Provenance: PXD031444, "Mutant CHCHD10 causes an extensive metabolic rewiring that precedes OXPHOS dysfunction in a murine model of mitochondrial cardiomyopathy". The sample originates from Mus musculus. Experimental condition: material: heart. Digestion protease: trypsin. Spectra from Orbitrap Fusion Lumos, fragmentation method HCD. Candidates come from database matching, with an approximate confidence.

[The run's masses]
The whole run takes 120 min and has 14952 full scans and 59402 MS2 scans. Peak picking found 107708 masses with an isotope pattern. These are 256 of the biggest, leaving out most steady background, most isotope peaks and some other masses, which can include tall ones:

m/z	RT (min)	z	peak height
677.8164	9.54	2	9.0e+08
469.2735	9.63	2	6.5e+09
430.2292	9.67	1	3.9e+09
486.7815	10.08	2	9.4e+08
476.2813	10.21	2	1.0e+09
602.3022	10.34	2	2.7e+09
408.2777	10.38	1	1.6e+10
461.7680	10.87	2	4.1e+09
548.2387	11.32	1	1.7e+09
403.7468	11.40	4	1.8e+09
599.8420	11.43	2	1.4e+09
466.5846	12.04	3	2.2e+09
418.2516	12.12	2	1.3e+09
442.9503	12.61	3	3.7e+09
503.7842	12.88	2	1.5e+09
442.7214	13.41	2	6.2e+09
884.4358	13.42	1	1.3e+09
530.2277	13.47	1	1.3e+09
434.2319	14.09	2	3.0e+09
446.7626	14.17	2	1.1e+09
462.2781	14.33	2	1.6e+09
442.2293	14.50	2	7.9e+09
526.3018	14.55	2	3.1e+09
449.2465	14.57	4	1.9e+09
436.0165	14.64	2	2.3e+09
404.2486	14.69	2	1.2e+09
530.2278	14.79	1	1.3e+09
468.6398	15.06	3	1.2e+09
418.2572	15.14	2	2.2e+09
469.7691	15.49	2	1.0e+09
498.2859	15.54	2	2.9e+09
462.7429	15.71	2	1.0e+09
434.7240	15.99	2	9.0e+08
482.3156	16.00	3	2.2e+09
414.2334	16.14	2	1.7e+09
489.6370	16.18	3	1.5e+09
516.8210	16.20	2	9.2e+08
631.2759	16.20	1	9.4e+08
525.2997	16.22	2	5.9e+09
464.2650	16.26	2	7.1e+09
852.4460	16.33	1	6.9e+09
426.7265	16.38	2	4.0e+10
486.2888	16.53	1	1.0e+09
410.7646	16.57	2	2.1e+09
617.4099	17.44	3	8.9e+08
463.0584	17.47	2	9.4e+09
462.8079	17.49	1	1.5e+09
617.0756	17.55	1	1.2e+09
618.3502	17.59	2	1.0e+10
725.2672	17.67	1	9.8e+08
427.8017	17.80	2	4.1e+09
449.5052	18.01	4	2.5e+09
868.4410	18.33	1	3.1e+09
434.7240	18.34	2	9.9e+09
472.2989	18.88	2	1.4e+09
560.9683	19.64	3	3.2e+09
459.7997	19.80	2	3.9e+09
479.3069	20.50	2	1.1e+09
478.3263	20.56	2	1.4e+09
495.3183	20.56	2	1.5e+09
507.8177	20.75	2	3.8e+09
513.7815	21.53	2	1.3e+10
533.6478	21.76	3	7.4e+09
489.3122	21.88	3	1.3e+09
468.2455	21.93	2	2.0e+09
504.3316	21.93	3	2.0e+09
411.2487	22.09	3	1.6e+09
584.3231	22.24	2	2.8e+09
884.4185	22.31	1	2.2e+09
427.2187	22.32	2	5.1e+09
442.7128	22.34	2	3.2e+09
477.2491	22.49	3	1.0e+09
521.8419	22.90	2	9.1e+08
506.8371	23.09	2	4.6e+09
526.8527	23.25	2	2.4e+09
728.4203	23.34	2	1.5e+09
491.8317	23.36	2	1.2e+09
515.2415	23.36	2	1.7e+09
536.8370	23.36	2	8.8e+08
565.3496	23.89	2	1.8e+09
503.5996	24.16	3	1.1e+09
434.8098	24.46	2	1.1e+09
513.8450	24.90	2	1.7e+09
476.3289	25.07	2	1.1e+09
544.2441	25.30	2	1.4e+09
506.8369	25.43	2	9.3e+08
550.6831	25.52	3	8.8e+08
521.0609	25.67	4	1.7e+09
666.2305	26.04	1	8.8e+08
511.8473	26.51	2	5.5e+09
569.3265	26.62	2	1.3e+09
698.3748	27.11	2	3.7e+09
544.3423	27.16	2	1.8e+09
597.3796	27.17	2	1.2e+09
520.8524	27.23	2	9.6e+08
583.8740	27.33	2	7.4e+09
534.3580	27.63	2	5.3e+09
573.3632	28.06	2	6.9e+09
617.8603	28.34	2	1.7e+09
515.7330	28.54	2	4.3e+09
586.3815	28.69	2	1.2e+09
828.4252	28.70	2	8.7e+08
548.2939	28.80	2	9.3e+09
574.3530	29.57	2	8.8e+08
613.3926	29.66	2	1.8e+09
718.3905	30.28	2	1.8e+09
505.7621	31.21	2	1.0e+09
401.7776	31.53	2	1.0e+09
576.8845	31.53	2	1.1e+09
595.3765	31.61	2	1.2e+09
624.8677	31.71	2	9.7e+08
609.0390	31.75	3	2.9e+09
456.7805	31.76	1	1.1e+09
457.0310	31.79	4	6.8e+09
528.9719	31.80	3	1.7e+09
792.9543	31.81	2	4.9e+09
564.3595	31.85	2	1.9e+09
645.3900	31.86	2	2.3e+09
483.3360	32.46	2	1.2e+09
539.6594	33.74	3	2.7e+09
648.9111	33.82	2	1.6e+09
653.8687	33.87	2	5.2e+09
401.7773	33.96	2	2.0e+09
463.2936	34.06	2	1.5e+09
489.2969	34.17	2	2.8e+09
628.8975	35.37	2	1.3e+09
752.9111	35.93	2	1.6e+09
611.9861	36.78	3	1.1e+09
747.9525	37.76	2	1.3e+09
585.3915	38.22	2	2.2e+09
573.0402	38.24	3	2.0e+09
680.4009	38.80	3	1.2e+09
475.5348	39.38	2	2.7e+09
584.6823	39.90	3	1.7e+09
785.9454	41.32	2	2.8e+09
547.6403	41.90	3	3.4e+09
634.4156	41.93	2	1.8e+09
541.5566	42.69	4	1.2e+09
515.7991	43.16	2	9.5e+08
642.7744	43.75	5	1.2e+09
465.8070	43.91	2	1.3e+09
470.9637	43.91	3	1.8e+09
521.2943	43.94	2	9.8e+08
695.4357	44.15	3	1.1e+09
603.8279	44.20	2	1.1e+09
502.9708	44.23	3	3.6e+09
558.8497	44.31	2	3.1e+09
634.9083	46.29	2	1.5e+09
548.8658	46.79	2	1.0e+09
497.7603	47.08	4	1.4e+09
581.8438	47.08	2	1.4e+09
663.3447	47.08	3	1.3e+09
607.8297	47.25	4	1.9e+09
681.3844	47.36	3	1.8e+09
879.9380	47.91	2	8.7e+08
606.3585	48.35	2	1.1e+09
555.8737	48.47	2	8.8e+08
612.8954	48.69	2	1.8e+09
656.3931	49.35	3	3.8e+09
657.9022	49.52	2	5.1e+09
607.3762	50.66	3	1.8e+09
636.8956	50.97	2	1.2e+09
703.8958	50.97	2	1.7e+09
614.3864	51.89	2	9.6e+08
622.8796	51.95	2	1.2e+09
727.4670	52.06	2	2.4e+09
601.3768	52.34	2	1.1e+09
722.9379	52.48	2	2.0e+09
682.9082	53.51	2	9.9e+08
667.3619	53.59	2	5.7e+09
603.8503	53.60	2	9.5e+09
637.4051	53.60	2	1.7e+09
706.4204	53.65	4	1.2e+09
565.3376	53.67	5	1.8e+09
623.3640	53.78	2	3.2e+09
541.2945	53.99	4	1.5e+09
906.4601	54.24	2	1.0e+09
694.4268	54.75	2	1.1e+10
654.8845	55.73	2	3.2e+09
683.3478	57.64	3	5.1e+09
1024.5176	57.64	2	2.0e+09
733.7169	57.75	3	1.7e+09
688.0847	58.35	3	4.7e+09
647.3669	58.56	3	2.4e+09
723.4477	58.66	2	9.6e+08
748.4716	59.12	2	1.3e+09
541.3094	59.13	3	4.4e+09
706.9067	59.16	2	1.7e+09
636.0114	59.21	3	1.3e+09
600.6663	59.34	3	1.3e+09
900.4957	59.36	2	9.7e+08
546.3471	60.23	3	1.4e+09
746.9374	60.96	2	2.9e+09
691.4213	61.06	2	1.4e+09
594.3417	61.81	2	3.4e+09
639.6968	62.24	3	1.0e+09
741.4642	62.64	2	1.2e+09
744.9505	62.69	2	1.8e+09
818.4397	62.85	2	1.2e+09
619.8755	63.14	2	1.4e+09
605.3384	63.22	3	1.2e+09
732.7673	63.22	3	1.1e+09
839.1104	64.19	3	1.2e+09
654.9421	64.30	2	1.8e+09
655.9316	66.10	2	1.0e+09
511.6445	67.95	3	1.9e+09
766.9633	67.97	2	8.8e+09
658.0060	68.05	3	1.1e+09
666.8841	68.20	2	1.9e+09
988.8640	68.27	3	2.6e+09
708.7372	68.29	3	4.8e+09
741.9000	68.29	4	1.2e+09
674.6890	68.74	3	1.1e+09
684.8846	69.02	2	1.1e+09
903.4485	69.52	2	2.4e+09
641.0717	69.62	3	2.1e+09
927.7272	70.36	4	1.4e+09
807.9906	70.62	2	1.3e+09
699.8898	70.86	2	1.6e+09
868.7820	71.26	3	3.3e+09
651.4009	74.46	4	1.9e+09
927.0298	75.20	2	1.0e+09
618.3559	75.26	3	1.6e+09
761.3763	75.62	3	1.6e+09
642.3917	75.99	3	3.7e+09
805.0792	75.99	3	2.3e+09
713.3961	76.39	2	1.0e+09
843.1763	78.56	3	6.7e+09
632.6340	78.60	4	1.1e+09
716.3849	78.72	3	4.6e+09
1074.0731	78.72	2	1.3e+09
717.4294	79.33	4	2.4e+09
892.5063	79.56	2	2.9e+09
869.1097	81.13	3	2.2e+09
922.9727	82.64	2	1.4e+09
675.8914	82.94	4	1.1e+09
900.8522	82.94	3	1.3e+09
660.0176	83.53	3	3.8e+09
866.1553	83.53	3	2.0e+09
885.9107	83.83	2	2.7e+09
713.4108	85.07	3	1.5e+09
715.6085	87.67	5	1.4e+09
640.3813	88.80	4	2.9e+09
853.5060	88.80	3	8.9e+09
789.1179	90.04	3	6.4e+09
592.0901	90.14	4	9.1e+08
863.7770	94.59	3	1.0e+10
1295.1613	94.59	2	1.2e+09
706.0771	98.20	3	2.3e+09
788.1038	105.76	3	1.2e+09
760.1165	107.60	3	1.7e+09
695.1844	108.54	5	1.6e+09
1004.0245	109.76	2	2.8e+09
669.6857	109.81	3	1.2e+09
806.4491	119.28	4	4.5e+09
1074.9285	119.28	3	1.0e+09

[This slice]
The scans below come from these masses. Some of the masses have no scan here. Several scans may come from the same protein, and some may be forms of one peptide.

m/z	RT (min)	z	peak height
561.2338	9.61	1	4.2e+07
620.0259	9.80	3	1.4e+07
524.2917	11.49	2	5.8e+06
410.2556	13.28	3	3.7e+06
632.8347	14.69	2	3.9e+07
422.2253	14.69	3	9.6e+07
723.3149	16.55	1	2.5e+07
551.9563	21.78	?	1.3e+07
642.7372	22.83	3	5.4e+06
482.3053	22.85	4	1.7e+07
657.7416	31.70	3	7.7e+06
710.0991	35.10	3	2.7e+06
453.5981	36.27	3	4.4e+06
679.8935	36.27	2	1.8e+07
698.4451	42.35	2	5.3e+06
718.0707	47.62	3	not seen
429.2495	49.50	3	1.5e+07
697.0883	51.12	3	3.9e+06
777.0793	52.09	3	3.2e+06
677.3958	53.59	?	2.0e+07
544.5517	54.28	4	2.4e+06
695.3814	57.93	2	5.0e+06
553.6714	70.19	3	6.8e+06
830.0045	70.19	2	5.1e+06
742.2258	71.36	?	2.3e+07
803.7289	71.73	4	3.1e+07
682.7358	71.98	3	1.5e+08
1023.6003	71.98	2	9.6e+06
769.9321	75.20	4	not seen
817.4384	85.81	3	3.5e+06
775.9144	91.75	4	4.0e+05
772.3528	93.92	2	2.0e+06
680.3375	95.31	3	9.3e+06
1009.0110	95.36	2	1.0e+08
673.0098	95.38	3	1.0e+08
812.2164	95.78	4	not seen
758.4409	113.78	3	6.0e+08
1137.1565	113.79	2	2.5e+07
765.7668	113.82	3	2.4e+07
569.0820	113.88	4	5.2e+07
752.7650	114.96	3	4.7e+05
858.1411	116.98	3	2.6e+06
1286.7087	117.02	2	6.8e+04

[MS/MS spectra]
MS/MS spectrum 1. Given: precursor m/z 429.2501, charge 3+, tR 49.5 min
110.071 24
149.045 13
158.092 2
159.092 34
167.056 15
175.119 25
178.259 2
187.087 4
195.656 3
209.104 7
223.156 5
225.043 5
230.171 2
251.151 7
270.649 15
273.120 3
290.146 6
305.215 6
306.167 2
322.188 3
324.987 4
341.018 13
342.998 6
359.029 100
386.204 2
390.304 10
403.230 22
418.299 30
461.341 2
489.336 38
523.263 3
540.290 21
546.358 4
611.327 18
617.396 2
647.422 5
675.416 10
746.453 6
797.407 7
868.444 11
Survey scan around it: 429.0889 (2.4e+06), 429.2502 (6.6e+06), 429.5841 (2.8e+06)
Assignments:
y1 +R	175.12
y2 +D	290.15
y3 +L	403.23
y4 +H	540.29
y4^2+	270.65
y5 +A	611.33
y5^2+	306.17
y6 +W	797.41
y7 +A	868.44
b1 +[+304.2071]-I	418.30
b2 +A	489.34
b3 +W	675.42
b4 +A	746.45
y1-NH3	158.09
y2-NH3	273.12
y3-NH3	386.20
y4-NH3	523.26
a1	390.30
a2	461.34
a3	647.42
AH internal	209.10
HL-CO internal	223.16
HL internal	251.15
AHL internal	322.19
immonium H	110.07
immonium W	159.09
whole tag	305.22
First choice: [+304.2071]-IAWAHLDR (prob. 0.99)

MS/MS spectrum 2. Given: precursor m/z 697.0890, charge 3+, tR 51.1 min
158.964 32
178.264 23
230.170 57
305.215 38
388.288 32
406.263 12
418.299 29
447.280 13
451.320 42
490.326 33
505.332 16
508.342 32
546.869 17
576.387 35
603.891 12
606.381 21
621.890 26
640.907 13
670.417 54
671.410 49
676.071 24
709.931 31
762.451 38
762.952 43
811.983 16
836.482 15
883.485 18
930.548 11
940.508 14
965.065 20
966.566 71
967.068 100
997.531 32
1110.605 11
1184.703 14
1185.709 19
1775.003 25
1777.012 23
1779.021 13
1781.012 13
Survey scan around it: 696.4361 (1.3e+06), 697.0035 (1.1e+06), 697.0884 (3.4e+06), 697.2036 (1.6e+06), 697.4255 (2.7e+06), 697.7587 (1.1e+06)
Assignments:
y1 +K[+304.2071]	451.32
y2 +G	508.34
y3 +Y	671.41
y5 +PD	883.49
y6 +G	940.51
y7 +G	997.53
y8 +L	1110.61
y10^2+ +K[+304.2071]E	836.48
b1 +[+304.2071]-I	418.30
b3^2+ +K[+304.2071]E	490.33
b4^2+ +L	546.87
b6^2+ +GG	603.89
b8^2+ +PD	709.93
whole tag	305.22
First choice: [+304.2071]-IK[+304.2071]ELGGPDYGK[+304.2071] (prob. 0.99)

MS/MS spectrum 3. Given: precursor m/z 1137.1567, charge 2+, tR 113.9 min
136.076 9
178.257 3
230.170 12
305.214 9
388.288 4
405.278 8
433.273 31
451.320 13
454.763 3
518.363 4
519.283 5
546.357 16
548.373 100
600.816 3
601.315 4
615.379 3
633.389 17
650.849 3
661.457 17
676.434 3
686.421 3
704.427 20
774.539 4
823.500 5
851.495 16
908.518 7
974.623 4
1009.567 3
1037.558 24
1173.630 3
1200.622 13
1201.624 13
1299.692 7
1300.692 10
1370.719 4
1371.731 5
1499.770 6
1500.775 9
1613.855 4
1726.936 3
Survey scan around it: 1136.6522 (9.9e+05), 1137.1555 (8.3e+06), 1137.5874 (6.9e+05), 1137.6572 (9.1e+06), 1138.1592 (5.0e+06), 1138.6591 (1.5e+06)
Assignments:
y1 +K[+304.2071]	451.32
y2 +P	548.37
y3 +L	661.46
y4 +I	774.54
y6 +AE	974.62
b1 +[+304.2071]-Q	433.27
b2 +L	546.36
b3 +S	633.39
b4 +A	704.43
b5 +F	851.50
b6 +G	908.52
b7 +E	1037.56
b8 +Y	1200.62
b9 +V	1299.69
b10 +A	1370.72
b11 +E	1499.77
b3-H2O	615.38
b4-H2O	686.42
a1	405.28
a2	518.36
a4	676.43
a5	823.50
a7	1009.57
immonium Y	136.08
whole tag	305.21
b8 13C	1201.62
b9 13C	1300.69
b10 13C	1371.73
b11 13C	1500.78
First choice: [+304.2071]-QLSAFGEYVAEILPK[+304.2071] (prob. 0.99)

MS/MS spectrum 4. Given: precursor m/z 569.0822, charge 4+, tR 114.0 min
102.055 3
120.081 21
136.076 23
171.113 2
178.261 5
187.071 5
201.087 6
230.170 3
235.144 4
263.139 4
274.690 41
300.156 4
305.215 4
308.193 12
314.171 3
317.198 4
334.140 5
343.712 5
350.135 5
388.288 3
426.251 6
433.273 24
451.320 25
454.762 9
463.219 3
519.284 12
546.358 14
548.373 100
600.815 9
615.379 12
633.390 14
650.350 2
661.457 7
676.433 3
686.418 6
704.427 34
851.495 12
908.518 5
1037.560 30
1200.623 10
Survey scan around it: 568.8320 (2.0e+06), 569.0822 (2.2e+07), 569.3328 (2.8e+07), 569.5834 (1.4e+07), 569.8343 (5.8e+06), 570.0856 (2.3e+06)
The same neutral mass as scan 3, in a different charge state and at about the same time. The peaks in common include that scan's b4, b5, b6, b7, b8, y1, y2 and y3.
Assignments:
y1 +K[+304.2071]	451.32
y2 +P	548.37
y2^2+	274.69
y3 +L	661.46
b1 +[+304.2071]-Q	433.27
b2 +L	546.36
b3 +S	633.39
b4 +A	704.43
b5 +F	851.50
b6 +G	908.52
b7 +E	1037.56
b8 +Y	1200.62
b3-H2O	615.38
b4-H2O	686.42
a4	676.43
VA internal	171.11
GE internal	187.07
AE internal	201.09
YV-CO internal	235.14
YV internal	263.14
VAE internal	300.16
AEI internal	314.17
FGE internal	334.14
GEY internal	350.14
EYVA internal	463.22
immonium E	102.06
immonium F	120.08
immonium Y	136.08
whole tag	305.22
First choice: [+304.2071]-QLSAFGEYVAEILPK[+304.2071] (prob. 0.99)

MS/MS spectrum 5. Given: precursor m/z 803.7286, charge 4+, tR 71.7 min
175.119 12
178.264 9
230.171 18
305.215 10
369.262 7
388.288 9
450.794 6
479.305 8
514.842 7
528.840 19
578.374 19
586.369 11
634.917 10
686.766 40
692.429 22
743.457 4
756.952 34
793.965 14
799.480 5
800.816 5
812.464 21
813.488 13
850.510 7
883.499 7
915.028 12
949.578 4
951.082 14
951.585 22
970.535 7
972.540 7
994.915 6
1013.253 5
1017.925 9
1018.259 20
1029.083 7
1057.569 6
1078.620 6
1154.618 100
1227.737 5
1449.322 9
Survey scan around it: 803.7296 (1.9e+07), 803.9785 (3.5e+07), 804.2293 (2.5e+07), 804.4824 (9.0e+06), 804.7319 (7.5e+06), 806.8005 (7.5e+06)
Assignments:
y1 +R	175.12
y5	586.37
y7 +PE	812.46
y8 +A	883.50
y9 +S	970.54
y10 +S	1057.57
y11 +P	1154.62
y12^2+ +K[+304.2071]	793.97
y13^2+ +I	850.51
y14^2+ +E	915.03
y15^2+ +D	972.54
y16^2+ +L	1029.08
y17^2+ +V	1078.62
b1^2+ +[+304.2071]-K[+304.2071]	369.26
b2^2+ +Y	450.79
b3^2+ +G	479.31
b4^2+ +V	528.84
b5^2+ +V	578.37
b6^2+ +L	634.92
b7^2+ +D	692.43
b8^2+ +E	756.95
b9^2+ +I	813.49
b10^3+ +K[+304.2071]	686.77
b14^3+	800.82
precursor-NH3^4+	799.48
whole tag	305.22
First choice: [+304.2071]-K[+304.2071]YGVVLDEIK[+304.2071]PSSAPELQAVR (prob. 0.99)

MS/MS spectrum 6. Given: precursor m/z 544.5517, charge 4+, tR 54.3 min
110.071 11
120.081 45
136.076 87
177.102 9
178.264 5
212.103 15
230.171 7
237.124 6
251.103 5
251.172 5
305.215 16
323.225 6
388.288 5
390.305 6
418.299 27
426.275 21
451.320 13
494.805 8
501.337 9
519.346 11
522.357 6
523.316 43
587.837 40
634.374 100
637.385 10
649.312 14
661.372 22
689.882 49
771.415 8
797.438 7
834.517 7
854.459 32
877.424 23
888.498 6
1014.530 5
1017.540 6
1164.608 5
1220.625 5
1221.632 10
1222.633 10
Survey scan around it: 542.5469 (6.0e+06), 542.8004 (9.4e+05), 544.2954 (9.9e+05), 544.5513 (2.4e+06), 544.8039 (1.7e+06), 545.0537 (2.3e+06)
Assignments:
y1 +K[+304.2071]	451.32
y4^2+ +PFR	426.28
y5^2+ +H	494.81
y6^2+ +G	523.32
y7^2+ +E	587.84
y8^2+ +F	661.37
y9^2+ +G	689.88
y10^2+ +Y	771.42
b1 +[+304.2071]-L	418.30
b2 +T	519.35
b3 +D	634.37
b4 +Y	797.44
b5 +G	854.46
y4-NH3	834.52
b2-H2O	501.34
a1	390.31
immonium H	110.07
immonium F	120.08
immonium Y	136.08
whole tag	305.22
First choice: [+304.2071]-LTDYGFEGHPFRK[+304.2071] (prob. 0.99)

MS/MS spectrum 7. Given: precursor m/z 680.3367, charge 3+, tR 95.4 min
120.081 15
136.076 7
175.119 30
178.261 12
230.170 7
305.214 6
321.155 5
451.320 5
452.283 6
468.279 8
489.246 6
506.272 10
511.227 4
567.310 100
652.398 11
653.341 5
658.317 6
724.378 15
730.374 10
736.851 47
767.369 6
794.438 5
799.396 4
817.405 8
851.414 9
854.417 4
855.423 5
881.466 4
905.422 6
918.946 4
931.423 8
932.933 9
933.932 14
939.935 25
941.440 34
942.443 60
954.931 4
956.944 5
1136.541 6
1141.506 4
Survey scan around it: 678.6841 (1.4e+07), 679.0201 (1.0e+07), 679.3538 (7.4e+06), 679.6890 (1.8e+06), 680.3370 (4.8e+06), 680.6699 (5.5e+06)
Assignments:
y1 +R	175.12
y4 +PAY	506.27
y5 +F	653.34
y6 +A	724.38
y12^2+	736.85
b1 +[+304.2071]-F	452.28
b2 +D	567.31
b4 +LN	794.44
b5 +S	881.47
y2-NH3	321.16
y4-NH3	489.25
y9-NH3	1141.51
a3	652.40
immonium F	120.08
immonium Y	136.08
whole tag	305.21
First choice: [+304.2071]-FDLNSPWEAFPAYR plus a sodium ion in place of a proton (+21.982 Da), site not determined (prob. 0.90)

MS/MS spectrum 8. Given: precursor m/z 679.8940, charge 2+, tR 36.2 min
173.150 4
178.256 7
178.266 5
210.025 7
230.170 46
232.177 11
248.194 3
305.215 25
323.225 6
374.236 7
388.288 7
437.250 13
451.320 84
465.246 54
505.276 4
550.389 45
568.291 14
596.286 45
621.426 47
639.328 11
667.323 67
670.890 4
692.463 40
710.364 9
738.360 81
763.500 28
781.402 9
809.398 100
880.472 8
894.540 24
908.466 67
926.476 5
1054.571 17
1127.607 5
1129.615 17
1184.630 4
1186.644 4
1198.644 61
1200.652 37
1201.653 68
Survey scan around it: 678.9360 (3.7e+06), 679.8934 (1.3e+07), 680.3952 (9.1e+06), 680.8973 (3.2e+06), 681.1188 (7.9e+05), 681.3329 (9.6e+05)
Assignments:
y1 +K[+304.2071]	451.32
y2 +V	550.39
y3 +A	621.43
y4 +A	692.46
y5 +A	763.50
y6 +M	894.54
b1 +[+304.2071]-C[+57.0215]	465.25
b2 +M	596.29
b3 +A	667.32
b4 +A	738.36
b5 +A	809.40
b6 +V	908.47
a1	437.25
a2	568.29
a3	639.33
a4	710.36
a5	781.40
a6	880.47
precursor-H2O^2+	670.89
whole tag	305.22
First choice: [+304.2071]-C[+57.0215]MAAAVK[+304.2071] (prob. 0.99)

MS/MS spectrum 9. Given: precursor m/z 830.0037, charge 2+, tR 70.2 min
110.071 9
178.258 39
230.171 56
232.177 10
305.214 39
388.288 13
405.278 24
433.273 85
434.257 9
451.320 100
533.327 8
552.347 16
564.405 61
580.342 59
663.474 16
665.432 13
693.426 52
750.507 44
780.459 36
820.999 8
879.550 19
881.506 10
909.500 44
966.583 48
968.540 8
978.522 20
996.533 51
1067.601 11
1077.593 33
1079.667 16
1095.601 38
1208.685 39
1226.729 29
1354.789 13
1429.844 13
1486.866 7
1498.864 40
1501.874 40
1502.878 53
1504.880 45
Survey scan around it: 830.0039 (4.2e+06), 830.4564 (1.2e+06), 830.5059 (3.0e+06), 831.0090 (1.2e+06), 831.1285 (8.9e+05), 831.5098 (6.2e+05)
Assignments:
y1 +K[+304.2071]	451.32
y2 +L	564.41
y3 +V	663.47
y4 +S	750.51
y5 +E	879.55
y6 +S	966.58
y7 +L	1079.67
y8 +F	1226.73
b1 +[+304.2071]-Q	433.27
b2 +F	580.34
b3 +L	693.43
b4 +S	780.46
b5 +E	909.50
b6 +S	996.53
b7 +V	1095.60
b8 +L	1208.69
b6-H2O	978.52
b7-H2O	1077.59
a1	405.28
a2	552.35
a3	665.43
a5	881.51
a6	968.54
a7	1067.60
precursor-H2O^2+	821.00
whole tag	305.21
First choice: [+304.2071]-QFLSESVLK[+304.2071] (prob. 0.99)

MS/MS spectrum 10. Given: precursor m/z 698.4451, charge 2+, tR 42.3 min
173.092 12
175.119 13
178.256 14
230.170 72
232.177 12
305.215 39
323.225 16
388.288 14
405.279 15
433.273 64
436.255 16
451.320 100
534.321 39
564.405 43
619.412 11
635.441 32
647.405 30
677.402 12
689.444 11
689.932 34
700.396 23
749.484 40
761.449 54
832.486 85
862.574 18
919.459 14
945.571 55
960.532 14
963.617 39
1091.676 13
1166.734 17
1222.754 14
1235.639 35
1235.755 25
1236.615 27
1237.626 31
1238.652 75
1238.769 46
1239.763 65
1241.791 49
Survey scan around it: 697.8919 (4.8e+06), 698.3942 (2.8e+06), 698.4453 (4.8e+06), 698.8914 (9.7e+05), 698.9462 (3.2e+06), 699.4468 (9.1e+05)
Assignments:
y1 +K[+304.2071]	451.32
y2 +I	564.41
y3 +A	635.44
y4 +N	749.48
y5 +L	862.57
y6 +T	963.62
b1 +[+304.2071]-Q	433.27
b2 +T	534.32
b3 +L	647.41
b4 +N	761.45
b5 +A	832.49
b6 +I	945.57
a1	405.28
a3	619.41
precursor-H2O^2+	689.44
precursor-NH3^2+	689.93
whole tag	305.22
First choice: [+304.2071]-QTLNAIK[+304.2071] (prob. 0.99)

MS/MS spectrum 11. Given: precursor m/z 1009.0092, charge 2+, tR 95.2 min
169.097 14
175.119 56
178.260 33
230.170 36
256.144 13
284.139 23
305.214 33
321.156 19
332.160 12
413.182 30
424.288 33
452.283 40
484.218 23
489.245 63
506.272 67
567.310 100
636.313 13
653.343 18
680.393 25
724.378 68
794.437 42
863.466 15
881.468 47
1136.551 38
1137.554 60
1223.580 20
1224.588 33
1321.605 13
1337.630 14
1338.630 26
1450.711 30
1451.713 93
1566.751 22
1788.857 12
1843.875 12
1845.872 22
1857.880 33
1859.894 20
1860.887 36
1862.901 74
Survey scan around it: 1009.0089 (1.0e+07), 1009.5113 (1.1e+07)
Relative to scan 7, the neutral mass is about 21.98 Da lighter. The peaks in common include scan 7's b1, b2, b4, b5, y1, y4, y5 and y6.
Assignments:
y1 +R	175.12
y4 +PAY	506.27
y5 +F	653.34
y6 +A	724.38
y9 +PWE	1136.55
y10 +S	1223.58
y11 +N	1337.63
y12 +L	1450.71
b1 +[+304.2071]-F	452.28
b2 +D	567.31
b3 +L	680.39
b4 +N	794.44
b5 +S	881.47
y2-NH3	321.16
y4-NH3	489.25
y5-NH3	636.31
b5-H2O	863.47
a1	424.29
PA internal	169.10
PW-CO internal	256.14
PW internal	284.14
PAY internal	332.16
PWE internal	413.18
PWEA internal	484.22
whole tag	305.21
First choice: [+304.2071]-FDLNSPWEAFPAYR (prob. 0.99)

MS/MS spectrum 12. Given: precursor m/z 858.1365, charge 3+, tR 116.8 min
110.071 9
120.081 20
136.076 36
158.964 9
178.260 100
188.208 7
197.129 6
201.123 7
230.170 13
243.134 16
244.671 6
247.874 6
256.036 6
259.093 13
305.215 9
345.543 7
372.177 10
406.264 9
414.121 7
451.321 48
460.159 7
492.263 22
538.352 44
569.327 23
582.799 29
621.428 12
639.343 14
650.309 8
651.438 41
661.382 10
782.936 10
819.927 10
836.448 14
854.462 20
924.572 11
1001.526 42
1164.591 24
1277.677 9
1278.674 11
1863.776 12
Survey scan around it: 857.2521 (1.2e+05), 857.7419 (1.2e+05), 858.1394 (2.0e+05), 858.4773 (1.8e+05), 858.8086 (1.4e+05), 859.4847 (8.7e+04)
Assignments:
y1 +K[+304.2071]	451.32
y2 +S	538.35
y3 +I	651.44
y6 +SSV	924.57
b1 +[+304.2071]-T	406.26
b2 +Y	569.33
b5 +PTS	854.46
b6 +F	1001.53
b7 +Y	1164.59
b8 +L	1277.68
b5-H2O	836.45
IS internal	201.12
LE internal	243.13
EE internal	259.09
LEE internal	372.18
immonium F	120.08
immonium Y	136.08
whole tag	305.22
b8 13C	1278.67
First choice: [+304.2071]-TYPTSFYLEEISSVISK[+304.2071] (prob. 0.90)

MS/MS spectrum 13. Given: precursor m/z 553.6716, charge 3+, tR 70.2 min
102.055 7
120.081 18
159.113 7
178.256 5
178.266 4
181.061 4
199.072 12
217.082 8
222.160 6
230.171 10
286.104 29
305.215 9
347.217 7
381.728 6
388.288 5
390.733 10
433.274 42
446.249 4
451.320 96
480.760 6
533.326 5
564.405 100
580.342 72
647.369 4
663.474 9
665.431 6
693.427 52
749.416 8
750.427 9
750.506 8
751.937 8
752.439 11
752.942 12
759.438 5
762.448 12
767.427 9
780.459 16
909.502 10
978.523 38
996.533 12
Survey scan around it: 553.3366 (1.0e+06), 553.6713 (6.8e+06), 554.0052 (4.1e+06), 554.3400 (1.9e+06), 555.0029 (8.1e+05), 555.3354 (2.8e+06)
Same neutral mass as scan 9, at another charge and at about the same time. The peaks in common include that scan's b3, b4, b5, b6, y1, y2, y3 and y4.
Assignments:
y1 +K[+304.2071]	451.32
y2 +L	564.41
y3 +V	663.47
y4 +S	750.51
b1 +[+304.2071]-Q	433.27
b2 +F	580.34
b3 +L	693.43
b4 +S	780.46
b5 +E	909.50
b6 +S	996.53
b4-H2O	762.45
b6-H2O	978.52
a3	665.43
SE-H2O internal	199.07
SE internal	217.08
immonium E	102.06
immonium F	120.08
whole tag	305.22
First choice: [+304.2071]-QFLSESVLK[+304.2071] (prob. 0.99)

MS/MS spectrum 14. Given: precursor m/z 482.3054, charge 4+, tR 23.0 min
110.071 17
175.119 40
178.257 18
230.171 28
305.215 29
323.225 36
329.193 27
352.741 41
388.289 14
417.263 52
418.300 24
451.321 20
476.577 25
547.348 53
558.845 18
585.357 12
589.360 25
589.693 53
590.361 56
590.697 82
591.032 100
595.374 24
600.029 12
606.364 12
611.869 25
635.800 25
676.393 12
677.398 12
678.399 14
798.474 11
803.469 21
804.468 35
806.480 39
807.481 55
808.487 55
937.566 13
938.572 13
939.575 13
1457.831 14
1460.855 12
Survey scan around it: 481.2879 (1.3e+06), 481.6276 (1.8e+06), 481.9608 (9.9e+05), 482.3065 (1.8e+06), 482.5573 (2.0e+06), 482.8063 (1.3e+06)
Assignments:
y1 +R	175.12
y3^2+ +PK[+304.2071]	352.74
y4^2+ +E	417.26
b1 +[+304.2071]-L	418.30
b5^2+	547.35
b6^2+ +E	611.87
whole tag	305.22
First choice: [+304.2071]-LAK[+304.2071]GDEPK[+304.2071]R (prob. 0.90) / [+304.2071]-LQK[+304.2071]DPEK[+304.2071]R (prob. 0.05)
More than one peptide fits the precursor and some of the fragments.

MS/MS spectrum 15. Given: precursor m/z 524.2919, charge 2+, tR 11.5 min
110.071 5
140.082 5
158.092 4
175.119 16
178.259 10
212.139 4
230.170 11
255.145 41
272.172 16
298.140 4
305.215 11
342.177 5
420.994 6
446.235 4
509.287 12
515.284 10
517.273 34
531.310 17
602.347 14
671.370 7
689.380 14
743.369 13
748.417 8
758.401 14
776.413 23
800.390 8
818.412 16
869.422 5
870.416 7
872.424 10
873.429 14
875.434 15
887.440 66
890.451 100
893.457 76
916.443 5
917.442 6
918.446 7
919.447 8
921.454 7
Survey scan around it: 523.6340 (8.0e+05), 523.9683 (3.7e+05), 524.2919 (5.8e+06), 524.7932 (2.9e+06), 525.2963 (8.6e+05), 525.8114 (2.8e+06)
Assignments:
y1 +R	175.12
y2 +P	272.17
y4 +SS	446.24
y5 +A	517.27
b2 +[+304.2071]-PE	531.31
b3 +A	602.35
b4 +S	689.38
b5 +S	776.41
y1-NH3	158.09
y2-NH3	255.15
y3-NH3	342.18
b4-H2O	671.37
b5-H2O	758.40
a5	748.42
precursor-H2O^2+	515.28
whole tag	305.22
First choice: [+304.2071]-PEASSPR (prob. 0.99)

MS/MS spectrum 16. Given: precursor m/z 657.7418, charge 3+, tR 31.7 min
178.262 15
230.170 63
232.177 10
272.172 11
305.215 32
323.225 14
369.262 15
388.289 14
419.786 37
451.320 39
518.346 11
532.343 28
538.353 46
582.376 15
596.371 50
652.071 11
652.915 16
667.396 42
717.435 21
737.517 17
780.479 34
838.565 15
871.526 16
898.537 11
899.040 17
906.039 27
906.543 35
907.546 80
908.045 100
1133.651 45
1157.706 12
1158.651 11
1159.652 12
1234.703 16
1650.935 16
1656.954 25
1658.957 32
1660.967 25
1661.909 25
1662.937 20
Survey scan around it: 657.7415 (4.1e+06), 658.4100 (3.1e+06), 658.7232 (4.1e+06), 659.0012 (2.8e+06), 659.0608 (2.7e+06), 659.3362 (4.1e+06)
Assignments:
y1 +K[+304.2071]	451.32
y2 +S	538.35
y3 +E	667.40
y4 +L	780.48
y7 +PQQ	1133.65
y8 +T	1234.70
b1 +[+304.2071]-K[+304.2071]	737.52
b1^2+	369.26
b2 +T	838.57
b2^2+	419.79
b4^2+ +PQ	532.34
b5^2+ +Q	596.37
b6^2+ +L	652.92
b7^2+ +E	717.44
precursor-NH3^3+	652.07
whole tag	305.22
First choice: [+304.2071]-K[+304.2071]TPQQLESK[+304.2071] (prob. 0.99)

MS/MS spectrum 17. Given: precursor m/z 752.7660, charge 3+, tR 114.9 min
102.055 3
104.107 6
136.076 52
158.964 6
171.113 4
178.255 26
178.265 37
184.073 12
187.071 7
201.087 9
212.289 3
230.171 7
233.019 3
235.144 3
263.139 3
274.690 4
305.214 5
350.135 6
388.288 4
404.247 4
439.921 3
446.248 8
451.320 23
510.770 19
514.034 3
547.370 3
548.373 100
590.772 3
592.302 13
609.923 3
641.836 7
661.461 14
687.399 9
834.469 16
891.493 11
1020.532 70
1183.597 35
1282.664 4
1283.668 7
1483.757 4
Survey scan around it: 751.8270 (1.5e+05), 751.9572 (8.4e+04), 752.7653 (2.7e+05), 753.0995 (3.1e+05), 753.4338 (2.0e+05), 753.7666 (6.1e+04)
Relative to scan 3, this peptide measures about 17.02 Da lighter. Recurring here: that scan's y1, y2 and y3. Shifted by that mass: that scan's b4 to 687.40, b5 to 834.47, b6 to 891.49, b7 to 1020.53, b8 to 1183.60.
Assignments:
y1 +K[+304.2071]	451.32
y2 +P	548.37
y2^2+	274.69
y3 +L	661.46
b4	687.40
b5 +F	834.47
b6 +G	891.49
b7 +E	1020.53
b8 +Y	1183.60
b9 +V	1282.66
VA internal	171.11
GE internal	187.07
AE internal	201.09
YV-CO internal	235.14
YV internal	263.14
GEY internal	350.14
immonium E	102.06
immonium Y	136.08
whole tag	305.21
b9 13C	1283.67
First choice: [+304.2071]-Q[-17.0265]LSAFGEYVAEILPK[+304.2071] (prob. 0.70)

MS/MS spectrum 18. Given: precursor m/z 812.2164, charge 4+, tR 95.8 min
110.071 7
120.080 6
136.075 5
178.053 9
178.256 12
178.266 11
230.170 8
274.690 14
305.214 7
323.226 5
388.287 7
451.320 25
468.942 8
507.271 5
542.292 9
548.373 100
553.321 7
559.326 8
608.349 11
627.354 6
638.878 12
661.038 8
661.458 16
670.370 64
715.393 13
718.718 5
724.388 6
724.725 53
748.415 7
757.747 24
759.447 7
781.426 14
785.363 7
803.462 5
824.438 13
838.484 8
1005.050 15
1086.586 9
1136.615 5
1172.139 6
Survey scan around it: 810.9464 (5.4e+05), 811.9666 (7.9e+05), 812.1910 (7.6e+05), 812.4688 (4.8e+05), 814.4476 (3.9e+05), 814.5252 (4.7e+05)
Assignments:
y1 +K[+304.2071]	451.32
y2 +P	548.37
y2^2+	274.69
y3 +L	661.46
b2 +[+304.2071]-SD	507.27
b6^2+	638.88
b7^3+ +Q	468.94
b8^2+ +L	759.45
b10^2+ +SA	838.48
b10^3+	559.33
b11^3+ +F	608.35
b12^3+ +G	627.35
b13^2+ +E	1005.05
b13^3+	670.37
b14^2+ +Y	1086.59
b14^3+	724.73
b15^3+ +V	757.75
b16^3+ +A	781.43
b17^3+ +E	824.44
immonium H	110.07
immonium F	120.08
immonium Y	136.08
whole tag	305.21
First choice: [+304.2071]-SDVTHK[+304.2071]QLSAFGEYVAEILPK[+304.2071] as its M+1 isotope (prob. 0.99)

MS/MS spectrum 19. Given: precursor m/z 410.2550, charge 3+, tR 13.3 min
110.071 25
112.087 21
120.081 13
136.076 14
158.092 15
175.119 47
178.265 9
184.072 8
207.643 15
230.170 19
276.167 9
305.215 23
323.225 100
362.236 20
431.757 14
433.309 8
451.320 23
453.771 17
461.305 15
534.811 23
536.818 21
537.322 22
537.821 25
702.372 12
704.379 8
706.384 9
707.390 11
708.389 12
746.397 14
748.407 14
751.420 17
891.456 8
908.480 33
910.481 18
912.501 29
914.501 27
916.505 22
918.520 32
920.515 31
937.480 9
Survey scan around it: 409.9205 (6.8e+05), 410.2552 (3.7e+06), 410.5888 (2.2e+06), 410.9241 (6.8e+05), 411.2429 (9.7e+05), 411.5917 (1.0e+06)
Assignments: none made
First choice: none found

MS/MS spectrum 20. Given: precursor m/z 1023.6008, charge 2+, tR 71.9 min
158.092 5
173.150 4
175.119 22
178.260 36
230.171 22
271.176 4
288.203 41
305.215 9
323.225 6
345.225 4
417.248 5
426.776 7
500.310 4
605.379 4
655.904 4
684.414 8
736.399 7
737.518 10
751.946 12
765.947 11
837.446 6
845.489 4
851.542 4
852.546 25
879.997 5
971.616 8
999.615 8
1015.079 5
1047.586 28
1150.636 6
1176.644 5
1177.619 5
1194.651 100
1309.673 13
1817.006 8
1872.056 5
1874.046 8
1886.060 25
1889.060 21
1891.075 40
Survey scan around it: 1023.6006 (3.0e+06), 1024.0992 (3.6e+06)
Assignments:
y1 +R	175.12
y2 +L	288.20
y3 +E	417.25
y6 +GYV	736.40
y7 +T	837.45
y9 +PL	1047.59
y10 +F	1194.65
y11 +D	1309.67
b1 +[+304.2071]-K[+304.2071]	737.52
b2 +D	852.55
b3 +F	999.62
b6^2+ +PLT	655.90
b7^2+ +G	684.41
b8^2+ +Y	765.95
b10^2+ +VE	880.00
y1-NH3	158.09
y2-NH3	271.18
y10-H2O	1176.64
y10-NH3	1177.62
a3	971.62
precursor-NH3^2+	1015.08
whole tag	305.22
First choice: [+304.2071]-K[+304.2071]DFPLTGYVELR (prob. 0.99)

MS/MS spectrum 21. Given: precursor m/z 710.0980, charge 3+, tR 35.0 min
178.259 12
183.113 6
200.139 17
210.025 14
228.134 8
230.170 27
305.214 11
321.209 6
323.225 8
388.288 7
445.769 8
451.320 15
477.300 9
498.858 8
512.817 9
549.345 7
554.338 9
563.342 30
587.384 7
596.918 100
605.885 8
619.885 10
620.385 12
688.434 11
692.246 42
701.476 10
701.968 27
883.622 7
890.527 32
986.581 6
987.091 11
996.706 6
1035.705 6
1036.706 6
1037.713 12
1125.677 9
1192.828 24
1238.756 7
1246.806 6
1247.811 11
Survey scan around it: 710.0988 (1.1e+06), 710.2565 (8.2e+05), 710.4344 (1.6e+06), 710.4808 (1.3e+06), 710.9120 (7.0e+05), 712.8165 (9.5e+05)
Assignments:
y6	890.53
y6^2+	445.77
b3^2+ +[+304.2071]-K[+304.2071]SE	477.30
b4^2+ +A	512.82
b5 +T	1125.68
b5^2+	563.34
b6 +I	1238.76
b6^2+	619.89
y7-NH3	986.58
b5-H2O^2+	554.34
PGK[+304.2071] internal	587.38
PGK[+304.2071]T internal	688.43
whole tag	305.21
b6^2+ 13C	620.39
First choice: [+304.2071]-K[+304.2071]SEATIPGK[+304.2071]TPS (prob. 0.90)

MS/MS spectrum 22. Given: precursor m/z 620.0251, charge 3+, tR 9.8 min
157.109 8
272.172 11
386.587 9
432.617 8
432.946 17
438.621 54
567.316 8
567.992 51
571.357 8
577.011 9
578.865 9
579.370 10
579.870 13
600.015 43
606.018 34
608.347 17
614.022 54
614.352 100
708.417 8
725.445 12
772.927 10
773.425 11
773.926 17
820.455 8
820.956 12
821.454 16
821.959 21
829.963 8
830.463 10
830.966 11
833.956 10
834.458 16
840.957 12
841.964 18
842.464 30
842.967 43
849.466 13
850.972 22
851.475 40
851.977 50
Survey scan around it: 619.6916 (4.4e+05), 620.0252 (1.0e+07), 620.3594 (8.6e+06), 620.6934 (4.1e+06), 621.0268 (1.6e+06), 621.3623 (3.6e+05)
Assignments: none made
First choice: no peptide assigned

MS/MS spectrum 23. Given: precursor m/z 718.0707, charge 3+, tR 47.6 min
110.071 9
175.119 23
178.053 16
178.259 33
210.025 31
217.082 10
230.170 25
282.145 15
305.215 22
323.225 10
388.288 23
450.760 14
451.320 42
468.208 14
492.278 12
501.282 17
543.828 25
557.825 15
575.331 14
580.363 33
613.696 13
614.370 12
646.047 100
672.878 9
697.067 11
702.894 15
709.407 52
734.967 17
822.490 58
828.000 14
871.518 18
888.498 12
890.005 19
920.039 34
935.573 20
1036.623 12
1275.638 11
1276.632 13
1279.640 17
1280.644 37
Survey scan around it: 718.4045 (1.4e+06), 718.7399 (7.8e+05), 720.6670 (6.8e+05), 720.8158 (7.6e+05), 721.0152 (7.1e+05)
Assignments:
y1 +K[+304.2071]	451.32
y2 +E	580.36
y3 +E	709.41
y4 +L	822.49
y5 +L	935.57
y6 +T	1036.62
y7^2+ +K[+304.2071]	734.97
y9^2+ +AD	828.00
y10^2+ +S	871.52
y11^2+ +P	920.04
y11^3+	613.70
y12^3+ +P	646.05
b2 +TD	217.08
PPS internal	282.15
PPSAD internal	468.21
whole tag	305.22
First choice: TDPPSADK[+304.2071]TLLEEK[+304.2071] (prob. 0.99)

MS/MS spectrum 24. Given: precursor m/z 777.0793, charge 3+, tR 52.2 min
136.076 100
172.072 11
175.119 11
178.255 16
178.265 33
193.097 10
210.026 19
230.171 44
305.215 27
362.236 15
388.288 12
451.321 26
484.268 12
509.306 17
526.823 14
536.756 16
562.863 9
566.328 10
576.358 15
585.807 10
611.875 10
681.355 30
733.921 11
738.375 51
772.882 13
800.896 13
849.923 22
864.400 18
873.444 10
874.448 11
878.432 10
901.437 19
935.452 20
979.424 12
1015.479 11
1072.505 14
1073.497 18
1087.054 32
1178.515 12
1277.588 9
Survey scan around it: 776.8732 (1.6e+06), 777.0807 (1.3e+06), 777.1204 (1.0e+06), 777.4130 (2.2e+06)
Assignments: none made
First choice: no reliable match

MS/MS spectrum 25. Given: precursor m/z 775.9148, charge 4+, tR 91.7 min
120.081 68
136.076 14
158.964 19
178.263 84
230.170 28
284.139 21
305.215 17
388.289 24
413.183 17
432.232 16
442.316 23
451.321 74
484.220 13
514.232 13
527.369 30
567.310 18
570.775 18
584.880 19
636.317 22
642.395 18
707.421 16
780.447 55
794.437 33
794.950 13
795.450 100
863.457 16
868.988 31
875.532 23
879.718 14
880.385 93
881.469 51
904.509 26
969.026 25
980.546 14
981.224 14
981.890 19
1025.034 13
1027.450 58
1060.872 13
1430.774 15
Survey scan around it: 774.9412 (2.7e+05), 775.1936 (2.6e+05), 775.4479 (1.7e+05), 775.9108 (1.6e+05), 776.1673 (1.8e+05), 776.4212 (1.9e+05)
Against scan 11, this peptide measures about 1083.63 Da heavier. Shared peaks include scan 11's b2, b4 and b5.
Assignments:
y1 +K[+304.2071]	451.32
y11^2+	795.45
y12^2+ +F	868.99
y13^2+ +A	904.51
y14^2+ +E	969.03
b2 +[+304.2071]-FD	567.31
b4 +LN	794.44
b5 +S	881.47
b5-H2O	863.46
PWE internal	413.18
PWEA internal	484.22
immonium F	120.08
immonium Y	136.08
whole tag	305.22
First choice: [+304.2071]-FDLNSPWEAFPAYRQPPESLK[+304.2071] (prob. 0.90)

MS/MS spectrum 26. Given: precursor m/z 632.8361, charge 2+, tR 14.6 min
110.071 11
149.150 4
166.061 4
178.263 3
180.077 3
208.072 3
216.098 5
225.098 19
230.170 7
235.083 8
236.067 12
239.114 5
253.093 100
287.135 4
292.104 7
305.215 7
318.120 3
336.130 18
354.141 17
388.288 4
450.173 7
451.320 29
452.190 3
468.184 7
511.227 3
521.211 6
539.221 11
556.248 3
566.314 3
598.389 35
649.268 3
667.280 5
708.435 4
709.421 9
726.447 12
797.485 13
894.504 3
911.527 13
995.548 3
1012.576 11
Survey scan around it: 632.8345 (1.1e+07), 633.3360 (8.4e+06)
Assignments:
y1 +K[+304.2071]	451.32
y2 +F	598.39
y3 +Q	726.45
y4 +A	797.49
y5 +N	911.53
y6 +T	1012.58
b2 +DH	253.09
b3 +T	354.14
b4 +N	468.18
b5 +A	539.22
b6 +Q	667.28
y3-H2O	708.44
y3-NH3	709.42
y5-NH3	894.50
y6-NH3	995.55
y7-H2O^2+	566.31
b2-H2O	235.08
b3-H2O	336.13
b4-H2O	450.17
b5-H2O	521.21
b6-H2O	649.27
a2	225.10
a5	511.23
TN internal	216.10
HT internal	239.11
TNA internal	287.14
immonium H	110.07
whole tag	305.22
First choice: DHTNAQFK[+304.2071] (prob. 0.99)

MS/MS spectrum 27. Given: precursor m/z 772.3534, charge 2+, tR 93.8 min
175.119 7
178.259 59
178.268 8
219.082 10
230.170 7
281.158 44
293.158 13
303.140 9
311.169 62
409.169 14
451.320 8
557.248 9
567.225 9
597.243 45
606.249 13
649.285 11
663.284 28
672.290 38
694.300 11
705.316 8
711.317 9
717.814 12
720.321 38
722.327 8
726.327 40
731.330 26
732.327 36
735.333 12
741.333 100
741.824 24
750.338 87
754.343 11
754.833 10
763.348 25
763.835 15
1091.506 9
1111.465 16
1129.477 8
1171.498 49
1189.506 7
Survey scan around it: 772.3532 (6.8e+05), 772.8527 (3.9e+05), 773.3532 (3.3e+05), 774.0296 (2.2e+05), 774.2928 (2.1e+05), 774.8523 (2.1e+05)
Assignments: none made
First choice: unknown

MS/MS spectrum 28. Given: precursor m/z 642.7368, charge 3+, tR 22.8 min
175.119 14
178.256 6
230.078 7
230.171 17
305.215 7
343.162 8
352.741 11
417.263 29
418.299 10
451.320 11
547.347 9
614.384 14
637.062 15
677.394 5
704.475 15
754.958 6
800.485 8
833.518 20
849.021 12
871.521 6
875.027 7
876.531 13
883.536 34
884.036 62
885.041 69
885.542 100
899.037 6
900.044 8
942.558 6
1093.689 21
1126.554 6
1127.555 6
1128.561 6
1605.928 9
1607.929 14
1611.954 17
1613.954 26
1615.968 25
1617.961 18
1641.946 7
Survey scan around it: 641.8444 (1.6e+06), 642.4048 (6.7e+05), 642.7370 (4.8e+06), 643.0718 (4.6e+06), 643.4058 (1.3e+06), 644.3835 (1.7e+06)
The same neutral mass as scan 14, at another charge and at about the same time. Recurring here: scan 14's b1, b5^2+, y1, y3^2+ and y4^2+.
Assignments:
y1 +R	175.12
y3 +PK[+304.2071]	704.48
y3^2+	352.74
y4 +E	833.52
y4^2+	417.26
y8^2+	754.96
b1 +[+304.2071]-L	418.30
b5	1093.69
b5^2+	547.35
precursor-NH3^3+	637.06
whole tag	305.22
First choice: [+304.2071]-LAK[+304.2071]GDEPK[+304.2071]R (prob. 0.99)

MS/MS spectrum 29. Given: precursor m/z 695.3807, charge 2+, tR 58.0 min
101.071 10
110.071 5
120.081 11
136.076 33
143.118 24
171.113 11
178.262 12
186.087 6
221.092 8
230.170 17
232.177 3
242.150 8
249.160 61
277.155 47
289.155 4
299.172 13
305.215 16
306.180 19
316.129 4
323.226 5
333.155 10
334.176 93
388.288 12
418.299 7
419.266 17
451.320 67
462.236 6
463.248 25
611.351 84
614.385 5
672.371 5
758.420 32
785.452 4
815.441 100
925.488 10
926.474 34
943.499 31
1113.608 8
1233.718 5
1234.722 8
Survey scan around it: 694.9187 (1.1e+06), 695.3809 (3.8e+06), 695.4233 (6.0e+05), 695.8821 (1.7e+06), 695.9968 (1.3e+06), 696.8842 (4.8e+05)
Assignments:
y1 +K[+304.2071]	451.32
y2 +C[+57.0215]	611.35
y3 +F	758.42
y4 +G	815.44
y5 +Q	943.50
y7 +GI	1113.61
b2 +LY	277.16
b3 +G	334.18
y5-NH3	926.47
a2	249.16
a3	306.18
GI-CO internal	143.12
GI internal	171.11
QG internal	186.09
YG internal	221.09
IQ internal	242.15
GIQ internal	299.17
QGF internal	333.16
YGIQ internal	462.24
immonium Q	101.07
immonium F	120.08
immonium Y	136.08
whole tag	305.22
First choice: LYGIQGFC[+57.0215]K[+304.2071] (prob. 0.99)

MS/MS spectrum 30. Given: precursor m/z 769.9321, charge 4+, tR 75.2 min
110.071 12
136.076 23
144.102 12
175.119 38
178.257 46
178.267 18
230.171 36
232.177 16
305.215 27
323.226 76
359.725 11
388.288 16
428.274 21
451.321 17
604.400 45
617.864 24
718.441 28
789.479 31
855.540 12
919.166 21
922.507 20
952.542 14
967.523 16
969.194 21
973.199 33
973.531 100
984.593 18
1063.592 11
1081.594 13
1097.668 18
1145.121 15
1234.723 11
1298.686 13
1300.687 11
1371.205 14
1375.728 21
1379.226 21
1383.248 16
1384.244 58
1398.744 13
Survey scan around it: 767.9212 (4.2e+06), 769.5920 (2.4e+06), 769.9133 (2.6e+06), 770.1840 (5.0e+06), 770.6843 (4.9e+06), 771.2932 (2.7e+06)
Assignments: none made
First choice: no reliable match

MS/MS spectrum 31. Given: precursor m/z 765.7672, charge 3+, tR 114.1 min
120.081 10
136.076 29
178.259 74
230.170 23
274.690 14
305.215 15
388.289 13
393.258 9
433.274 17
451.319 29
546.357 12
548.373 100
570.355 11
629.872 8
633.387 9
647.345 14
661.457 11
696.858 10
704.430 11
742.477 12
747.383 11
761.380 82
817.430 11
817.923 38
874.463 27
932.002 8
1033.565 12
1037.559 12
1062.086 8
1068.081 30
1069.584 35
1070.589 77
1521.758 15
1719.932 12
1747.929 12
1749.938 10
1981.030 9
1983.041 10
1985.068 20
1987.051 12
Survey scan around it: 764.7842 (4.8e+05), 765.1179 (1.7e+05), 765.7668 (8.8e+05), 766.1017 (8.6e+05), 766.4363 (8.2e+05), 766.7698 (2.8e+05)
Against scan 4, this peptide measures about 21.98 Da heavier. Recurring here: that scan's b2, b3, b4, b7, y1, y2, y2^2+ and y3.
Assignments:
y1 +K[+304.2071]	451.32
y2 +P	548.37
y2^2+	274.69
y3 +L	661.46
y8^2+	629.87
y13	1749.94
b1 +[+304.2071]-Q	433.27
b2 +L	546.36
b3 +S	633.39
b4 +A	704.43
b7 +FGE	1037.56
b11	1521.76
b13 +IL	1747.93
a13	1719.93
immonium F	120.08
immonium Y	136.08
whole tag	305.22
First choice: [+304.2071]-QLSAFGEYVAEILPK[+304.2071] plus a sodium ion in place of a proton (+21.982 Da), site not determined (prob. 0.90)

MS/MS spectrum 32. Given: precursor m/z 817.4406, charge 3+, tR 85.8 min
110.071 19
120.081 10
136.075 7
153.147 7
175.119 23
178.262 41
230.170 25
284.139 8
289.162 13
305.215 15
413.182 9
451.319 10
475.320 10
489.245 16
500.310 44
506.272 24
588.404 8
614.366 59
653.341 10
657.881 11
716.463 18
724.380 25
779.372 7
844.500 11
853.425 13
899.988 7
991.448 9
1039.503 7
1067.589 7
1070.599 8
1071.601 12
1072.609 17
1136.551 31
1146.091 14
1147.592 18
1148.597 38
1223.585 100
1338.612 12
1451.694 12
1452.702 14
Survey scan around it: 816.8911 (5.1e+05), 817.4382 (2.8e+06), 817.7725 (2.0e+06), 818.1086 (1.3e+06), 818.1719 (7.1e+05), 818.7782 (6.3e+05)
Compared with scan 11, this peptide measures about 433.30 Da heavier. Recurring here: scan 11's y1, y4, y5, y6, y9 and y10.
Assignments:
y1 +R	175.12
y4 +PAY	506.27
y5 +F	653.34
y6 +A	724.38
y7 +E	853.43
y8 +W	1039.50
y9 +P	1136.55
y10 +S	1223.59
y11 +N[+0.9840]	1338.61
y12 +L	1451.69
b3^2+ +[+304.2071]-K[+304.2071]FD	500.31
b5^2+ +LN[+0.9840]	614.37
b6^2+ +S	657.88
y4-NH3	489.25
PW internal	284.14
PWE internal	413.18
immonium F	120.08
immonium Y	136.08
whole tag	305.22
y12 13C	1452.70
First choice: [+304.2071]-K[+304.2071]FDLN[+0.9840]SPWEAFPAYR (prob. 0.99)

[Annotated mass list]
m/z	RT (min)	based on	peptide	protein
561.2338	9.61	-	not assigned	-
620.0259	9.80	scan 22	not assigned	-
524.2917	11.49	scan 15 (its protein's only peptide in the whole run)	[+304.2071]-PEASSPR	Mgll (or a close relative) (rests on one peptide)
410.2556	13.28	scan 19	not assigned	-
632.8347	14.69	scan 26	DHTNAQFK[+304.2071]	Ndufs3
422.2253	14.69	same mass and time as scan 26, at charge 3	DHTNAQFK[+304.2071]	Ndufs3
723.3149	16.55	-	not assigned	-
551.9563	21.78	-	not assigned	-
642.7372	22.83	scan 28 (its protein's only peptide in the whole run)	[+304.2071]-LAK[+304.2071]GDEPK[+304.2071]R	H1-0 (rests on one peptide)
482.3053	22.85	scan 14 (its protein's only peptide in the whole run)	[+304.2071]-LAK[+304.2071]GDEPK[+304.2071]R	H1-0 (rests on one peptide)
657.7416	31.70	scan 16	[+304.2071]-K[+304.2071]TPQQLESK[+304.2071]	Eif5b
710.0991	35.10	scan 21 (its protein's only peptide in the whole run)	[+304.2071]-K[+304.2071]SEATIPGK[+304.2071]TPS	D8Ertd738e (rests on one peptide)
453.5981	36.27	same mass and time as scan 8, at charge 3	[+304.2071]-C[+57.0215]MAAAVK[+304.2071]	Oxsm
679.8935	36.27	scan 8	[+304.2071]-C[+57.0215]MAAAVK[+304.2071]	Oxsm
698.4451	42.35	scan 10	[+304.2071]-QTLNAIK[+304.2071]	Eif5b
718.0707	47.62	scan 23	TDPPSADK[+304.2071]TLLEEK[+304.2071]	Grpel1
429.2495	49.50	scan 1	[+304.2071]-IAWAHLDR	Tefm
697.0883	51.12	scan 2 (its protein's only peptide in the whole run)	[+304.2071]-IK[+304.2071]ELGGPDYGK[+304.2071]	Isy1 (rests on one peptide)
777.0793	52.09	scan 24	not assigned	-
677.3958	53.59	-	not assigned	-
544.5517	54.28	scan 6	[+304.2071]-LTDYGFEGHPFRK[+304.2071]	Ndufs3
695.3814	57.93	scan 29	LYGIQGFC[+57.0215]K[+304.2071]	Grpel1
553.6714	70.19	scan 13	[+304.2071]-QFLSESVLK[+304.2071]	Tefm
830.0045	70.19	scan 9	[+304.2071]-QFLSESVLK[+304.2071]	Tefm
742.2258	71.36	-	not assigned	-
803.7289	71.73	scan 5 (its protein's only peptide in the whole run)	[+304.2071]-K[+304.2071]YGVVLDEIK[+304.2071]PSSAPELQAVR	Cope (rests on one peptide)
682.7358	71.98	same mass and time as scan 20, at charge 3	[+304.2071]-K[+304.2071]DFPLTGYVELR	Ndufs3
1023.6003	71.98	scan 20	[+304.2071]-K[+304.2071]DFPLTGYVELR	Ndufs3
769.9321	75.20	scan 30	not assigned	-
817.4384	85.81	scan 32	[+304.2071]-K[+304.2071]FDLN[+0.9840]SPWEAFPAYR	Ndufs3
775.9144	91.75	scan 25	[+304.2071]-FDLNSPWEAFPAYRQPPESLK[+304.2071]	Ndufs3
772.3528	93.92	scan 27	not assigned	-
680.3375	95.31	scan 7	[+304.2071]-FDLNSPWEAFPAYR + a sodium ion in place of a proton (+21.982 Da) (site open)	Ndufs3
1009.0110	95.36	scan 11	[+304.2071]-FDLNSPWEAFPAYR	Ndufs3
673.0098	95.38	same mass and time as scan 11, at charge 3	[+304.2071]-FDLNSPWEAFPAYR	Ndufs3
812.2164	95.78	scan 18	[+304.2071]-SDVTHK[+304.2071]QLSAFGEYVAEILPK[+304.2071] as its M+1 isotope	Ndufs3
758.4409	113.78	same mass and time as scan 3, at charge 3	[+304.2071]-QLSAFGEYVAEILPK[+304.2071]	Ndufs3
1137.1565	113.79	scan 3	[+304.2071]-QLSAFGEYVAEILPK[+304.2071]	Ndufs3
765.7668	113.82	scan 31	[+304.2071]-QLSAFGEYVAEILPK[+304.2071] + a sodium ion in place of a proton (+21.982 Da) (site open)	Ndufs3
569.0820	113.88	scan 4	[+304.2071]-QLSAFGEYVAEILPK[+304.2071]	Ndufs3
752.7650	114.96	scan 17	[+304.2071]-Q[-17.0265]LSAFGEYVAEILPK[+304.2071] (uncertain)	Ndufs3, if the peptide is right
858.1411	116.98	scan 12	[+304.2071]-TYPTSFYLEEISSVISK[+304.2071]	Tefm
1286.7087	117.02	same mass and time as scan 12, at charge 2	[+304.2071]-TYPTSFYLEEISSVISK[+304.2071]	Tefm

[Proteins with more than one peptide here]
- Scans 1, 9, 12 and 13: 3 peptides of Transcription elongation factor, mitochondrial (Tefm, Q5SSK3). These scans cover residues 182-189, 208-224 and 304-312 of its 364 residues.
- Scans 3, 4, 6, 7, 11, 18, 20, 25, 26, 31 and 32: 8 peptides of NADH dehydrogenase [ubiquinone] iron-sulfur protein 3, mitochondrial (Ndufs3, Q9DCT2). These scans cover residues 50-70, 101-108, 187-210 and 231-252 of its 263 residues. Scan 17 may belong here too.
- Scans 10 and 16: 2 peptides of Eukaryotic translation initiation factor 5B (Eif5b, Q05D44). These scans cover residues 452-460 and 965-971 of its 1216 residues.
- Scans 23 and 29: 2 peptides of GrpE protein homolog 1, mitochondrial (Grpel1, Q99LP6). These scans cover residues 51-64 and 101-109 of its 217 residues.